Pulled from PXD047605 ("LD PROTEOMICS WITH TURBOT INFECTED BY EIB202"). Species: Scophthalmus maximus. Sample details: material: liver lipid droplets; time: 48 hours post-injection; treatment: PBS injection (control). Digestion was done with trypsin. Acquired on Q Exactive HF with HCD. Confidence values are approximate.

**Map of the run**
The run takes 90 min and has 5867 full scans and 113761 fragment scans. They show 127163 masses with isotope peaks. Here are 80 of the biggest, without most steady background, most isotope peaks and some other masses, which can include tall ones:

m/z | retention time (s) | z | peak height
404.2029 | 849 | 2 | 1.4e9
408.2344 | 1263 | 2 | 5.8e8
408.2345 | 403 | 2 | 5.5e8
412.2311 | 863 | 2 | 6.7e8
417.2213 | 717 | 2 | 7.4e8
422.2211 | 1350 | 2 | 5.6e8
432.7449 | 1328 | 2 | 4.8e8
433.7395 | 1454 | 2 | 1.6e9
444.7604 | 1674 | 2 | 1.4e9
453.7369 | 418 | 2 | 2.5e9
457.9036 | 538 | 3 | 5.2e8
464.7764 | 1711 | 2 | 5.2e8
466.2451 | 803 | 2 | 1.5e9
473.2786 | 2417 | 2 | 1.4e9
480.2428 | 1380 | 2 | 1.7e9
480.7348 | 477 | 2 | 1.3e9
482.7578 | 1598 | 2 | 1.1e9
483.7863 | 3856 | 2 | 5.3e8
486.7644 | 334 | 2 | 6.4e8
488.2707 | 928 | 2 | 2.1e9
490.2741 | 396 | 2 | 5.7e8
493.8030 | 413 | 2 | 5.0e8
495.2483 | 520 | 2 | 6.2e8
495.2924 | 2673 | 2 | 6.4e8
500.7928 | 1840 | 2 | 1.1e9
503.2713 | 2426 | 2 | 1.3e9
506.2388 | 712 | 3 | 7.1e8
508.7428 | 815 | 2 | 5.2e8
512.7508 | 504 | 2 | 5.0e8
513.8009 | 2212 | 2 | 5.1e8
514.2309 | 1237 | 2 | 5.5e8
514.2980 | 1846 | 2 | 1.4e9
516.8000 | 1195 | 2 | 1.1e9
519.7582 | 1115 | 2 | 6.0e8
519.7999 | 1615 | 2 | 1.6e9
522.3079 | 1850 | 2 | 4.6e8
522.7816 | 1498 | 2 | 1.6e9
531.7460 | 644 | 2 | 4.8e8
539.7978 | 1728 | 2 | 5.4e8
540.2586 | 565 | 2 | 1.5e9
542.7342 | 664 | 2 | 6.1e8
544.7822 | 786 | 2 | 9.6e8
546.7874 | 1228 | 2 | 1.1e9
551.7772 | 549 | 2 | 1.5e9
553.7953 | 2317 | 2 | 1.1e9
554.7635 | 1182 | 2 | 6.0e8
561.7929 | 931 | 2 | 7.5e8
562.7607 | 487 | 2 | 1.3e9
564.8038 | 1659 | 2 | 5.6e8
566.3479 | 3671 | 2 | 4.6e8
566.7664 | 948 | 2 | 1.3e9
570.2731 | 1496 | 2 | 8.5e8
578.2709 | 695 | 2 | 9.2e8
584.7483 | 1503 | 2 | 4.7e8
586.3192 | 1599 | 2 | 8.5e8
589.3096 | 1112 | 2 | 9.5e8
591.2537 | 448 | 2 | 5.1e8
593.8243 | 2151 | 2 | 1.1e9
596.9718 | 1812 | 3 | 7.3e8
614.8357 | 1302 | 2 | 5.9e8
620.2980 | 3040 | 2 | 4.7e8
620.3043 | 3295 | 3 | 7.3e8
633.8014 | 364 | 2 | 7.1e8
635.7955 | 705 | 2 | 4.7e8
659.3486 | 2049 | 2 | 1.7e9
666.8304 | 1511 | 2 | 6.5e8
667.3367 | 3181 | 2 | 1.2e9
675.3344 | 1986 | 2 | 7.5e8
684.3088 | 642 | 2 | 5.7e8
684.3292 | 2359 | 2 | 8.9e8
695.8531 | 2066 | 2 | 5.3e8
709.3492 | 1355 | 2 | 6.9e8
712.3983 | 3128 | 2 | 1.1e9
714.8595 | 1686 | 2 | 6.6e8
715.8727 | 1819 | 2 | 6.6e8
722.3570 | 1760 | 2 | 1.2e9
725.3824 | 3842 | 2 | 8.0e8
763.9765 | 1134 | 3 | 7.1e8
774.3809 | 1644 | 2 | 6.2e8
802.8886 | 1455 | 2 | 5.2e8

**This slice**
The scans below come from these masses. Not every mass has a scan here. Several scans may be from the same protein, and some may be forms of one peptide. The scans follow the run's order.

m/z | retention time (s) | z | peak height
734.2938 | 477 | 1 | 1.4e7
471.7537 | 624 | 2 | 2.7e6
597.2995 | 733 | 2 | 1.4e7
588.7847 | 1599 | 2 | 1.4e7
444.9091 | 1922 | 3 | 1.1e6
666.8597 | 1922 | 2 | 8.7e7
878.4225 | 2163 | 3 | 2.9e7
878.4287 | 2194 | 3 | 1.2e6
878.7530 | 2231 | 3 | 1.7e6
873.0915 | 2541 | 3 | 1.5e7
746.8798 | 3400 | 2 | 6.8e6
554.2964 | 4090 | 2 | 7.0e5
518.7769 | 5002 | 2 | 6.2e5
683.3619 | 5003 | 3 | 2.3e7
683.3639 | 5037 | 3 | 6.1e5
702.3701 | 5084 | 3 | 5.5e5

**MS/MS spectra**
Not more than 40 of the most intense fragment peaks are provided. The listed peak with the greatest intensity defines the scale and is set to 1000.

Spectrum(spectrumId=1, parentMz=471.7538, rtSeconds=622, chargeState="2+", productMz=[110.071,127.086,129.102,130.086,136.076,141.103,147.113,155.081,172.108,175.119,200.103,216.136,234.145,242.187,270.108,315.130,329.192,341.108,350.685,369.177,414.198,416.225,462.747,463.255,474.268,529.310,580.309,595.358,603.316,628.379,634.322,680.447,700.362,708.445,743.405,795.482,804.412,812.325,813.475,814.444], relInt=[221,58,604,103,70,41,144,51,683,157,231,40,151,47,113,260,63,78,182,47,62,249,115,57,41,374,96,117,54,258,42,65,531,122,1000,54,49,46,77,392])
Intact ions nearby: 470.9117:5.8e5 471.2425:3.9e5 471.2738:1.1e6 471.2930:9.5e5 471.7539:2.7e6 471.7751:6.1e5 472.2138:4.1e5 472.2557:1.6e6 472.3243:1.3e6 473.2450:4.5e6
Candidate peptides:
1) [Carbamidomethyl]-AADVISGPR (strong, 85%)
Ion assignments: internal-GP-CO (127.09) | internal-GP (155.08) | a2+ (172.11) | y1+ (175.12) | b2+ (200.10) | b3+ (315.13) | y3+ (329.19) | b4+ (414.20) | y4+ (416.23) | prec-H2O++ (462.75) | y5+ (529.31) | y6+ (628.38) | y7+ (743.41) | y8+ (814.44)

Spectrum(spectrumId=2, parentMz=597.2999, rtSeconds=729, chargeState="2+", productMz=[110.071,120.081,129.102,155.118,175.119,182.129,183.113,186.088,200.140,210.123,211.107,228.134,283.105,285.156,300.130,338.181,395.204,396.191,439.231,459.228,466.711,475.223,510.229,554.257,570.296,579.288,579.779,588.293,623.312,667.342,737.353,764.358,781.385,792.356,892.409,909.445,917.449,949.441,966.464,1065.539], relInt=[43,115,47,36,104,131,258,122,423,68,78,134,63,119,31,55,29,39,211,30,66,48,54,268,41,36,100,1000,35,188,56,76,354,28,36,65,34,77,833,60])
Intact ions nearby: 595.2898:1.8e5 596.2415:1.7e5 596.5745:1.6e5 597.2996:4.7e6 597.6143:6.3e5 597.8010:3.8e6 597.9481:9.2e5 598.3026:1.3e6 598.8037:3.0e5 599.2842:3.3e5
Candidate peptides:
1) QVGQNLDTYR (very strong, 99%)
Ion assignments: y1+ (175.12) | internal-GQ (186.09) | a2+ (200.14) | b2-H2O+ (210.12) | b2-NH3+ (211.11) | b2+ (228.13) | b3+ (285.16) | internal-GQN (300.13) | y2+ (338.18) | b4-H2O+ (395.20) | b4-NH3+ (396.19) | y3+ (439.23) | y8-NH3++ (475.22) | b5-NH3+ (510.23) | y4+ (554.26) | prec-H2O++ (588.29) | b6-NH3+ (623.31) | y5+ (667.34) | b7-H2O+ (737.35) | y6-NH3+ (764.36) | y6+ (781.39) | y7-NH3+ (892.41) | y7+ (909.45) | y8-NH3+ (949.44) | y8+ (966.46) | y9+ (1065.54)

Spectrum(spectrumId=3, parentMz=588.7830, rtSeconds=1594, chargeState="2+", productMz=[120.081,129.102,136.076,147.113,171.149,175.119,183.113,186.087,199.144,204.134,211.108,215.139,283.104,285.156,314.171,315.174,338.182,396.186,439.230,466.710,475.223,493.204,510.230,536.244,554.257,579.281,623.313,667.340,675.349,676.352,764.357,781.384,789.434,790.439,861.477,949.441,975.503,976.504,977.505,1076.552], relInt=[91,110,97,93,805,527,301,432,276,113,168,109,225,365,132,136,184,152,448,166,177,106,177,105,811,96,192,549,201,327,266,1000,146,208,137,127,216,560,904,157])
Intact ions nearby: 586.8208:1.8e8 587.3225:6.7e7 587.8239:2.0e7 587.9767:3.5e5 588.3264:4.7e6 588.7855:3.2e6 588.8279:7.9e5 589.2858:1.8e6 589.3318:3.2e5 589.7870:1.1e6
Relative to scan 2, this peptide measures about 17.03 Da lighter. Recurring here: scan 2's y1+, y2+, y3+, y4+, y5+ and y6+.
Candidate peptides:
1) [Gln->pyro-Glu]-QVGQNLDTYR (strong, 90%)
Ion assignments: Imm-Y (136.08) | y1+ (175.12) | a2+ (183.11) | internal-GQ (186.09) | b2+ (211.11) | internal-VGQ (285.16) | y2+ (338.18) | b4+ (396.19) | y3+ (439.23) | y8-NH3++ (475.22) | b5-NH3+ (493.20) | b5+ (510.23) | y4-H2O+ (536.24) | y4+ (554.26) | b6+ (623.31) | y5+ (667.34) | y6-NH3+ (764.36) | y6+ (781.38) | y8-NH3+ (949.44)

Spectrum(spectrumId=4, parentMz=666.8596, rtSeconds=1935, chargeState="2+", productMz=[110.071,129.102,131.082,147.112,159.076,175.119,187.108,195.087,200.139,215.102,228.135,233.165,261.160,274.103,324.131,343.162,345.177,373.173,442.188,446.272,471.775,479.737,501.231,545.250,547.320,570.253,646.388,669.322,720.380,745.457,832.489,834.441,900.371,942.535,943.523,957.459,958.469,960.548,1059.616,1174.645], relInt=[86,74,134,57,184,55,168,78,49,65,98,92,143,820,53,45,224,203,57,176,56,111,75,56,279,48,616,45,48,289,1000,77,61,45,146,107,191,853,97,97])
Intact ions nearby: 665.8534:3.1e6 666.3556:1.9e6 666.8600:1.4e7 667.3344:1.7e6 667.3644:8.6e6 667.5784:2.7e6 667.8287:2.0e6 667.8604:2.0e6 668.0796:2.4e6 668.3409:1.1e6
Candidate peptides:
1) SADVQSVVTGTIR (very strong, 99%)
Ion assignments: a2+ (131.08) | b2+ (159.08) | y1+ (175.12) | internal-SV (187.11) | internal-VQ-CO (200.14) | internal-DV (215.10) | internal-VQ (228.14) | b3+ (274.10) | internal-DVQ (343.16) | a4+ (345.18) | b4+ (373.17) | y4+ (446.27) | y9-H2O++ (471.78) | b5+ (501.23) | y5+ (547.32) | b6-H2O+ (570.25) | y6+ (646.39) | b7-H2O+ (669.32) | y7+ (745.46) | y8+ (832.49) | y9-H2O+ (942.54) | y9-NH3+ (943.52) | y9+ (960.55) | y10+ (1059.62) | y11+ (1174.65)

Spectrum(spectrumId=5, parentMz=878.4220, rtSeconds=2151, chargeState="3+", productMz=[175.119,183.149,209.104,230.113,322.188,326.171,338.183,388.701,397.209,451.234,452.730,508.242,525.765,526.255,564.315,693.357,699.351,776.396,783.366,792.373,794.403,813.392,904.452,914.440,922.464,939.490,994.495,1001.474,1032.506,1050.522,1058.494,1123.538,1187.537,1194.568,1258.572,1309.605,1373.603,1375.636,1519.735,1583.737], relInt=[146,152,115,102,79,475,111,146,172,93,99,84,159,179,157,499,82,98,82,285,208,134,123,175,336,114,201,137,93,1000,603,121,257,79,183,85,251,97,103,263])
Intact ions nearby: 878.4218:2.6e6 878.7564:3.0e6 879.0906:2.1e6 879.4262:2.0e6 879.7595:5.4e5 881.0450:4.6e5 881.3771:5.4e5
Candidate peptides:
1) HAIELETQQPLDAEGSTNTM[Oxidation]LYR (very strong, 99%)
Ion assignments: y1+ (175.12) | b2+ (209.10) | internal-TQ (230.11) | b3+ (322.19) | internal-PLD (326.17) | y2+ (338.18) | b7-H2O++ (388.70) | internal-PLDA (397.21) | b4+ (451.23) | b8-H2O++ (452.73) | b9++ (525.77) | internal-PLDAE (526.26) | b5+ (564.32) | b6+ (693.36) | y5+ (699.35) | b7-H2O+ (776.40) | y14-H2O++ (783.37) | y14++ (792.37) | b7+ (794.40) | y6+ (813.39) | b8-H2O+ (904.45) | y7+ (914.44) | b8+ (922.46) | y9-CH4SO+ (994.50) | y8+ (1001.47) | b9-H2O+ (1032.51) | b9+ (1050.52) | y9+ (1058.49) | y10-CH4SO+ (1123.54) | y10+ (1187.54) | y11-CH4SO+ (1194.57) | y11+ (1258.57) | y12-CH4SO+ (1309.61) | y12+ (1373.60) | y14-CH4SO+ (1519.74) | y14+ (1583.74)

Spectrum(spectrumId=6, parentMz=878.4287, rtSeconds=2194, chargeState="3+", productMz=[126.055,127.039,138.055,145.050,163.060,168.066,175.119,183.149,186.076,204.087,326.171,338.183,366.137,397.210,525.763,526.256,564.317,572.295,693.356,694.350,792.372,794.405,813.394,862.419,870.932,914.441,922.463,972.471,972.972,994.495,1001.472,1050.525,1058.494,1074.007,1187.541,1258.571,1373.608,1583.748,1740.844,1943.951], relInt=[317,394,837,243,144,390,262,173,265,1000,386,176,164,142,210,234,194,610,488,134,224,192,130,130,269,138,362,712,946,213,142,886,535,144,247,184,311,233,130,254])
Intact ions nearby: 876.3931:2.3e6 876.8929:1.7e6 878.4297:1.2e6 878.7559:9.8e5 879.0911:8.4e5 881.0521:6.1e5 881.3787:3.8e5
Same precursor as scan 5. The peaks in common include scan 5's y7+, y8+, y9+, y10+, y11+, y12+, y14+ and y14++.
Candidate peptides:
1) HAIELETQQPLDAEGSTNTM[Oxidation]LYR (strong, 90%)
Ion assignments: y1+ (175.12) | internal-PLD (326.17) | y2+ (338.18) | internal-PLDA (397.21) | b9++ (525.76) | b5+ (564.32) | b6+ (693.36) | y14++ (792.37) | b7+ (794.41) | y6+ (813.39) | y7+ (914.44) | b8+ (922.46) | y9-CH4SO+ (994.50) | y8+ (1001.47) | b9+ (1050.53) | y9+ (1058.49) | y10+ (1187.54) | y11+ (1258.57) | y12+ (1373.61) | y14+ (1583.75)

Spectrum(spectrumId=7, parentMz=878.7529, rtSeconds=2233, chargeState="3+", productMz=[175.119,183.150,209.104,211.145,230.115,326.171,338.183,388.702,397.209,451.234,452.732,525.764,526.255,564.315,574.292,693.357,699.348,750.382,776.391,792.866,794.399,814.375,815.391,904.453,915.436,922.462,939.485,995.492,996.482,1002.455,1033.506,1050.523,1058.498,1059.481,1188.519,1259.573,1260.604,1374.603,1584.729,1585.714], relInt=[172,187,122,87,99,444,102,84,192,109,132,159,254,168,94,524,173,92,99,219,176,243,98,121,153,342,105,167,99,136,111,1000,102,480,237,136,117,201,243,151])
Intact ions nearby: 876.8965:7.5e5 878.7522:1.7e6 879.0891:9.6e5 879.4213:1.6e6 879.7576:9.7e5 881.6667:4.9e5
Relative to scan 6, this peptide measures about 0.97 Da heavier. The peaks in common include that scan's b5+, b6+, b7+, b8+, b9+, b9++, y1+ and y2+. Shifted by that mass: scan 6's y6+ to 814.38, y8+ to 1002.46, y9+ to 1059.48, y10+ to 1188.52, y12+ to 1374.60.
Candidate peptides:
1) HAIELETQQPLDAEGSTN[Deamidated]TM[Oxidation]LYR (very strong, 99%)
Ion assignments: y1+ (175.12) | internal-PL-CO (183.15) | b2+ (209.10) | internal-PL (211.15) | internal-TQ (230.12) | internal-PLD (326.17) | y2+ (338.18) | b7-H2O++ (388.70) | internal-PLDA (397.21) | b4+ (451.23) | b8-H2O++ (452.73) | b9++ (525.76) | internal-PLDAE (526.26) | b5+ (564.32) | b10++ (574.29) | b6+ (693.36) | y5+ (699.35) | y6-CH4SO+ (750.38) | b7-H2O+ (776.39) | y14++ (792.87) | b7+ (794.40) | y6+ (814.38) | b8-H2O+ (904.45) | y7+ (915.44) | b8+ (922.46) | y8+ (1002.46) | b9-NH3+ (1033.51) | b9+ (1050.52) | y9+ (1059.48) | y10+ (1188.52) | y11+ (1259.57) | y12+ (1374.60) | y14+ (1584.73)

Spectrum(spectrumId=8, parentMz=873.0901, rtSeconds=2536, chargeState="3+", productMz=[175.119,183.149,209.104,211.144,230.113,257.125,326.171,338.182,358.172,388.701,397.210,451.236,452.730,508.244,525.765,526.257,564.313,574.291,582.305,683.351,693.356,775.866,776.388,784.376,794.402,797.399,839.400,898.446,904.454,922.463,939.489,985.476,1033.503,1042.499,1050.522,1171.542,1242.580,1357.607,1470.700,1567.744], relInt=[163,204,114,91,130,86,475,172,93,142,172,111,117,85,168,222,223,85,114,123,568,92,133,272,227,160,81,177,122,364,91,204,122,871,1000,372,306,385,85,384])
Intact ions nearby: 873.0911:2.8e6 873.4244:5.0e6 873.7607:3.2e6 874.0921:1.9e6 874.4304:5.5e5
Against scan 5, this peptide measures about 16.00 Da lighter. The peaks in common include that scan's b5+, b6+, b7+, b8+, b9+, b9++, y1+ and y2+. Shifted by that mass: that scan's y5+ to 683.35, y6+ to 797.40, y7+ to 898.45, y8+ to 985.48, y9+ to 1042.50.
Candidate peptides:
1) HAIELETQQPLDAEGSTNTMLYR (very strong, 99%)
Ion assignments: y1+ (175.12) | internal-PL-CO (183.15) | b2+ (209.10) | internal-PL (211.14) | internal-TQ (230.11) | internal-QQ (257.13) | internal-PLD (326.17) | y2+ (338.18) | internal-TQQ (358.17) | b7-H2O++ (388.70) | internal-PLDA (397.21) | b8-H2O++ (452.73) | b9++ (525.77) | b5+ (564.31) | b10++ (574.29) | y4+ (582.31) | y5+ (683.35) | b6+ (693.36) | y14-NH3++ (775.87) | b7-H2O+ (776.39) | y14++ (784.38) | b7+ (794.40) | y6+ (797.40) | y15-H2O++ (839.40) | y7+ (898.45) | b8-H2O+ (904.45) | b8+ (922.46) | y8+ (985.48) | b9-NH3+ (1033.50) | y9+ (1042.50) | b9+ (1050.52) | y10+ (1171.54) | y11+ (1242.58) | y12+ (1357.61) | y13+ (1470.70) | y14+ (1567.74)

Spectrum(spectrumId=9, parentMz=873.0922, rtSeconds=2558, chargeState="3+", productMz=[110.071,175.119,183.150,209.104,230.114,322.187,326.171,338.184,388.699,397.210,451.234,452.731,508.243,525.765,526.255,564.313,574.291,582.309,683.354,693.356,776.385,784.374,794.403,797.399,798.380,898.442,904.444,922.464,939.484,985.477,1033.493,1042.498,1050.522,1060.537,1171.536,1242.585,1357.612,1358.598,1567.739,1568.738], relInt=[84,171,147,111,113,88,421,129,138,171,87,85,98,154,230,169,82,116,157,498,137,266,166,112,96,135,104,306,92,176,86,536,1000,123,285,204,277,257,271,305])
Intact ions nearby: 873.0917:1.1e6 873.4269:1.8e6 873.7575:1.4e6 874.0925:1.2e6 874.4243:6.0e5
The same precursor as scan 8 and at about the same time. Shared peaks include that scan's y7+, y8+, y9+, y10+, y11+, y12+, y14+ and y14++.
Candidate peptides:
1) HAIELETQQPLDAEGSTNTMLYR (very strong, 99%)
Ion assignments: Imm-H (110.07) | y1+ (175.12) | b2+ (209.10) | internal-TQ (230.11) | b3+ (322.19) | internal-PLD (326.17) | y2+ (338.18) | b7-H2O++ (388.70) | internal-PLDA (397.21) | b4+ (451.23) | b8-H2O++ (452.73) | b9++ (525.77) | b5+ (564.31) | b10++ (574.29) | y4+ (582.31) | y5+ (683.35) | b6+ (693.36) | y14++ (784.37) | b7+ (794.40) | y6+ (797.40) | y7+ (898.44) | b8-H2O+ (904.44) | b8+ (922.46) | y8+ (985.48) | b9-NH3+ (1033.49) | y9+ (1042.50) | b9+ (1050.52) | y10+ (1171.54) | y11+ (1242.59) | y12+ (1357.61) | y14+ (1567.74) | y14+ iso1 (1568.74)

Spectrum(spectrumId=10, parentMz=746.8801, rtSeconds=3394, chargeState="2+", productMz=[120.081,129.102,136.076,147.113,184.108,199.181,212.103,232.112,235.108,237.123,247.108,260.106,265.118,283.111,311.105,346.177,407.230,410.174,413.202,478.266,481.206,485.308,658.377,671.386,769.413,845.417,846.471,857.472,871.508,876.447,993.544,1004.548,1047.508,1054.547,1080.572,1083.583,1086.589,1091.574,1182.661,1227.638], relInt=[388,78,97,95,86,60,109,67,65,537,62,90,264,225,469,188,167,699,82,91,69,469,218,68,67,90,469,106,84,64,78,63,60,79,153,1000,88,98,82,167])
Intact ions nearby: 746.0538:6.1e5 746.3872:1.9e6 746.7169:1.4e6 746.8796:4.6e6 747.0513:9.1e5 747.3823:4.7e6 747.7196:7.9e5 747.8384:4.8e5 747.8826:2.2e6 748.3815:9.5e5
Candidate peptides:
1) M[Oxidation]YVPDSLWPQIK (strong, 95%)
Ion assignments: y1-H2O+ (129.10) | Imm-Y (136.08) | y1+ (147.11) | b2-CH4SO+ (247.11) | a2+ (283.11) | b2+ (311.11) | b3-CH4SO+ (346.18) | b3+ (410.17) | internal-PDSL (413.20) | y4+ (485.31) | y5+ (671.39) | y7+ (871.51) | y9+ (1083.58) | y10+ (1182.66)

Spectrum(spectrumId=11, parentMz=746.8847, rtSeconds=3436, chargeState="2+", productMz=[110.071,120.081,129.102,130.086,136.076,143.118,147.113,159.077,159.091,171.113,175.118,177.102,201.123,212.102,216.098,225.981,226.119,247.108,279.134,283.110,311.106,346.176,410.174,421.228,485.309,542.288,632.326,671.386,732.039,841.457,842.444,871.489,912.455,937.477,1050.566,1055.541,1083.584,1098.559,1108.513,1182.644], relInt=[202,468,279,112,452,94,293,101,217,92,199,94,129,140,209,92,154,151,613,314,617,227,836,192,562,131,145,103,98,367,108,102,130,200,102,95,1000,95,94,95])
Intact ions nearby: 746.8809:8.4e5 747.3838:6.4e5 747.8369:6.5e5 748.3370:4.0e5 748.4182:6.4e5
Same precursor as scan 10. The peaks in common include that scan's b2+, b3+, y1+, y4+, y5+, y7+, y9+ and y10+.
Candidate peptides:
1) M[Oxidation]YVPDSLWPQIK (strong, 90%)
Ion assignments: y1-H2O+ (129.10) | y1-NH3+ (130.09) | Imm-Y (136.08) | y1+ (147.11) | Imm-W (159.09) | internal-SL (201.12) | internal-PQ (226.12) | b2-CH4SO+ (247.11) | a2+ (283.11) | b2+ (311.11) | b3-CH4SO+ (346.18) | b3+ (410.17) | y4+ (485.31) | y9++ (542.29) | y5+ (671.39) | y7+ (871.49) | y9+ (1083.58) | y10+ (1182.64)

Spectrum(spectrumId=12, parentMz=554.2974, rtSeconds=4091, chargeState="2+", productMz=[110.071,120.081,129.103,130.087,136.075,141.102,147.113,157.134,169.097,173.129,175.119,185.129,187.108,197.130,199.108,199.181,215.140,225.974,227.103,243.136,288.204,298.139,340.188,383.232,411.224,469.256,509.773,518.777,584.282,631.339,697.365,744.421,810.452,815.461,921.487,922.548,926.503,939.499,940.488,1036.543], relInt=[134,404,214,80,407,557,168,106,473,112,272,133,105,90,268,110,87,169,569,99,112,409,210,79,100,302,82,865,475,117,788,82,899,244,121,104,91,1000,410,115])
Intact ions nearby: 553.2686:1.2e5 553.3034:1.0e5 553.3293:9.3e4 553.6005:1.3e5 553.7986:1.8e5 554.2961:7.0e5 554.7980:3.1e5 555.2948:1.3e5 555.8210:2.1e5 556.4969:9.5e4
Candidate peptides:
1) APELIDFFR (very strong, 99%)
Ion assignments: Imm-F (120.08) | a2+ (141.10) | b2+ (169.10) | y1+ (175.12) | internal-PE-CO (199.11) | internal-EL-CO (215.14) | internal-PE (227.10) | internal-EL (243.14) | b3+ (298.14) | internal-PEL (340.19) | b4+ (411.22) | y3+ (469.26) | y8-H2O++ (509.77) | y8++ (518.78) | y4+ (584.28) | y5+ (697.37) | y6+ (810.45) | y7-H2O+ (921.49) | y7+ (939.50) | y8+ (1036.54)

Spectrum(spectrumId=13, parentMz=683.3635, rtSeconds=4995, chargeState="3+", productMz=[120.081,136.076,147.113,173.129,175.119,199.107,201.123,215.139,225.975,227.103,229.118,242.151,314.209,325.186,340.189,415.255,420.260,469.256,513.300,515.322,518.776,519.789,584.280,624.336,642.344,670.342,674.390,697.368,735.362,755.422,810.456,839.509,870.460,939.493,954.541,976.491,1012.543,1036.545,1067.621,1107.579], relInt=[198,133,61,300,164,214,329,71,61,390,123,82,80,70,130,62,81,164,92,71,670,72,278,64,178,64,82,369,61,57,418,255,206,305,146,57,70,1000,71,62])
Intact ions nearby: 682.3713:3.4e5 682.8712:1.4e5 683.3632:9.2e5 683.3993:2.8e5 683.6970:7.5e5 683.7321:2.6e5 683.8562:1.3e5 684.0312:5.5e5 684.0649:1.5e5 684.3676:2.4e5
Relative to scan 12, this peptide measures about 940.49 Da heavier. Shared peaks include that scan's y1+, y3+, y4+, y5+, y6+, y7+, y8+ and y8++.
Candidate peptides:
1) TVIQAEIDAAPELIDFFR (very strong, 99%)
Ion assignments: Imm-F (120.08) | a2+ (173.13) | y1+ (175.12) | internal-PE-CO (199.11) | b2+ (201.12) | internal-PE (227.10) | internal-ID (229.12) | internal-IQ (242.15) | b3+ (314.21) | y5-H2O++ (340.19) | y3+ (469.26) | b5+ (513.30) | y8++ (518.78) | y4+ (584.28) | b6-H2O+ (624.34) | b6+ (642.34) | y5+ (697.37) | b7+ (755.42) | y6+ (810.46) | b8+ (870.46) | y7+ (939.49) | b10+ (1012.54) | y8+ (1036.55) | y9+ (1107.58)
Apparently also in the isolation window: SLLTPLNLEIDPNIQIVR/3 at m/z 683.40, with b4+ (415.26) | y7+ (839.51) | y8+ (954.54) | y9+ (1067.62)

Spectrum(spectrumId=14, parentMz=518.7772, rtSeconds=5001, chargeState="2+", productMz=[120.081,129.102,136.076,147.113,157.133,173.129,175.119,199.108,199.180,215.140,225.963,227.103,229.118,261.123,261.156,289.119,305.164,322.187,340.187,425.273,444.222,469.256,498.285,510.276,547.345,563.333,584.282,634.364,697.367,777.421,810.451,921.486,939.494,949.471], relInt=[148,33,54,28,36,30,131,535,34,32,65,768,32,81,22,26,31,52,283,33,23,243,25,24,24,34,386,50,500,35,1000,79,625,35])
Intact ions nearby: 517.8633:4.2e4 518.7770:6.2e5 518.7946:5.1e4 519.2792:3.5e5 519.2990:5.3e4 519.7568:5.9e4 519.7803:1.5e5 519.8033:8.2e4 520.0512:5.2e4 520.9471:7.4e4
Against scan 12, the neutral mass is about 71.04 Da lighter. The peaks in common include scan 12's y1+, y3+, y4+, y5+, y6+ and y7+. Moved by the same mass: that scan's b3+ to 227.10 (b2+ here), b4+ to 340.19 (b3+ here).
Candidate peptides:
1) PELIDFFR (very strong, 99%)
Ion assignments: Imm-F (120.08) | y1+ (175.12) | a2+ (199.11) | b2+ (227.10) | internal-ID (229.12) | y2-NH3+ (305.16) | y2+ (322.19) | b3+ (340.19) | y3+ (469.26) | y4+ (584.28) | y5+ (697.37) | y6+ (810.45) | y7-H2O+ (921.49) | y7+ (939.49)

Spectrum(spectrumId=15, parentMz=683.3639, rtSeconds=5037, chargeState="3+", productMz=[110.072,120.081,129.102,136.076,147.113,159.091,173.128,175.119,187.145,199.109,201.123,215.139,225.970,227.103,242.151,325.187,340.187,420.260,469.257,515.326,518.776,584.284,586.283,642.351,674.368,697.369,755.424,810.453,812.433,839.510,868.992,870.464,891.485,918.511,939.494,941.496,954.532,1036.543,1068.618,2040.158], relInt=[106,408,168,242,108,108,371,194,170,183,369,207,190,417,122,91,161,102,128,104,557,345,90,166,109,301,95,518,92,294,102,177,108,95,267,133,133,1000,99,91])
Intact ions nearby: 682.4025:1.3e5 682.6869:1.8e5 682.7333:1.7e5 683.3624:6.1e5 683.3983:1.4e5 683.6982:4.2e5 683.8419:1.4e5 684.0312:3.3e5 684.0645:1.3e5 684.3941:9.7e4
Same precursor as scan 13. Shared peaks include scan 13's y1+, y3+, y4+, y5+, y6+, y7+, y8+ and y8++.
Candidate peptides:
1) TVIQAEIDAAPELIDFFR (very strong, 99%)
Ion assignments: Imm-F (120.08) | a2+ (173.13) | y1+ (175.12) | internal-PE-CO (199.11) | b2+ (201.12) | internal-PE (227.10) | internal-IQ (242.15) | y5-H2O++ (340.19) | y3+ (469.26) | y8++ (518.78) | y4+ (584.28) | b6+ (642.35) | y5+ (697.37) | b7+ (755.42) | y6+ (810.45) | b8+ (870.46) | y7+ (939.49) | b9+ (941.50) | y8+ (1036.54)

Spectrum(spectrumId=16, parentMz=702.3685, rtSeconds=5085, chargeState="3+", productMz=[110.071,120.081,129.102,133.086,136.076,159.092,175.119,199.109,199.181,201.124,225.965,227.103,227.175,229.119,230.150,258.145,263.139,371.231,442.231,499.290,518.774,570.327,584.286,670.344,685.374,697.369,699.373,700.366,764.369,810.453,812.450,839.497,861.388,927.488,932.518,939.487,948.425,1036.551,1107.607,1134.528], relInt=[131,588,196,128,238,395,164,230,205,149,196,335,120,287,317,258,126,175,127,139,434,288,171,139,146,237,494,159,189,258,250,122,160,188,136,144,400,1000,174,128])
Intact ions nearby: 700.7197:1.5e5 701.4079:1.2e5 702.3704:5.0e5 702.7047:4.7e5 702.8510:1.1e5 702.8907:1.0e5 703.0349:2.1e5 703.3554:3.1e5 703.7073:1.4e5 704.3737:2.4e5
Compared with scan 15, this peptide measures about 57.01 Da heavier. Recurring here: scan 15's y1+, y4+, y5+, y6+, y7+, y8+ and y8++. Shifted by that mass: that scan's b6+ to 699.37, b7+ to 812.45, b8+ to 927.49.
Candidate peptides:
1) [Carbamidomethyl]-TVIQAEIDAAPELIDFFR (moderate, 70%)
Ion assignments: Imm-F (120.08) | y1+ (175.12) | internal-PE-CO (199.11) | internal-LI-CO (199.18) | internal-ID-CO (201.12) | internal-PE (227.10) | internal-LI (227.18) | internal-ID (229.12) | a2+ (230.15) | b2+ (258.15) | b3+ (371.23) | internal-IQAE (442.23) | b4+ (499.29) | y8++ (518.77) | b5+ (570.33) | y4+ (584.29) | y5+ (697.37) | b6+ (699.37) | y6+ (810.45) | b7+ (812.45) | b8+ (927.49) | y7+ (939.49) | y8+ (1036.55)

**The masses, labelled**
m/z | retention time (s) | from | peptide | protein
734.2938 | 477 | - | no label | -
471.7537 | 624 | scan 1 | [Carbamidomethyl]-AADVISGPR | Delta-1-pyrroline-5-carboxylate dehydrogenase, mitochondrial (A0A2U9BEG0)
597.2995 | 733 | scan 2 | QVGQNLDTYR | Delta-1-pyrroline-5-carboxylate dehydrogenase, mitochondrial (A0A2U9BEG0)
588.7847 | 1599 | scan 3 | [Gln->pyro-Glu]-QVGQNLDTYR | Delta-1-pyrroline-5-carboxylate dehydrogenase, mitochondrial (A0A2U9BEG0)
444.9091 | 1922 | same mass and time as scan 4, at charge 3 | SADVQSVVTGTIR | Delta-1-pyrroline-5-carboxylate dehydrogenase, mitochondrial (A0A2U9BEG0)
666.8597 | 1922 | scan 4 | SADVQSVVTGTIR | Delta-1-pyrroline-5-carboxylate dehydrogenase, mitochondrial (A0A2U9BEG0)
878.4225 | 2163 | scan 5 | HAIELETQQPLDAEGSTNTM[Oxidation]LYR | Delta-1-pyrroline-5-carboxylate dehydrogenase, mitochondrial (A0A2U9BEG0)
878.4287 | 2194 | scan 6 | HAIELETQQPLDAEGSTNTM[Oxidation]LYR | Delta-1-pyrroline-5-carboxylate dehydrogenase, mitochondrial (A0A2U9BEG0)
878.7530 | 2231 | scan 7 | HAIELETQQPLDAEGSTN[Deamidated]TM[Oxidation]LYR | Delta-1-pyrroline-5-carboxylate dehydrogenase, mitochondrial (A0A2U9BEG0)
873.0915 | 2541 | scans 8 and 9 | HAIELETQQPLDAEGSTNTMLYR | Delta-1-pyrroline-5-carboxylate dehydrogenase, mitochondrial (A0A2U9BEG0)
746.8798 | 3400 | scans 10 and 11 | M[Oxidation]YVPDSLWPQIK | Delta-1-pyrroline-5-carboxylate dehydrogenase, mitochondrial (A0A2U9BEG0)
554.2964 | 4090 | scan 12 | APELIDFFR | Delta-1-pyrroline-5-carboxylate dehydrogenase, mitochondrial (A0A2U9BEG0)
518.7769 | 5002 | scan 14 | PELIDFFR | Delta-1-pyrroline-5-carboxylate dehydrogenase, mitochondrial (A0A2U9BEG0)
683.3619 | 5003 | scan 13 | TVIQAEIDAAPELIDFFR | Delta-1-pyrroline-5-carboxylate dehydrogenase, mitochondrial (A0A2U9BEG0)
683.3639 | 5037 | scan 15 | TVIQAEIDAAPELIDFFR | Delta-1-pyrroline-5-carboxylate dehydrogenase, mitochondrial (A0A2U9BEG0)
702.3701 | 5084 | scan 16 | [Carbamidomethyl]-TVIQAEIDAAPELIDFFR (uncertain) | Delta-1-pyrroline-5-carboxylate dehydrogenase, mitochondrial (A0A2U9BEG0), if the peptide is right

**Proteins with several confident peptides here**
- Scans 1, 2, 3, 4, 5, 6, 7, 8, 9, 10, 11, 12, 13, 14 and 15: 8 peptides of Delta-1-pyrroline-5-carboxylate dehydrogenase, mitochondrial (SMAX5B_005587, A0A2U9BEG0). These scans cover residues 127-135, 150-167, 172-194, 293-302, 322-334 and 350-361 of its 1889 residues. Scan 16 may belong here too.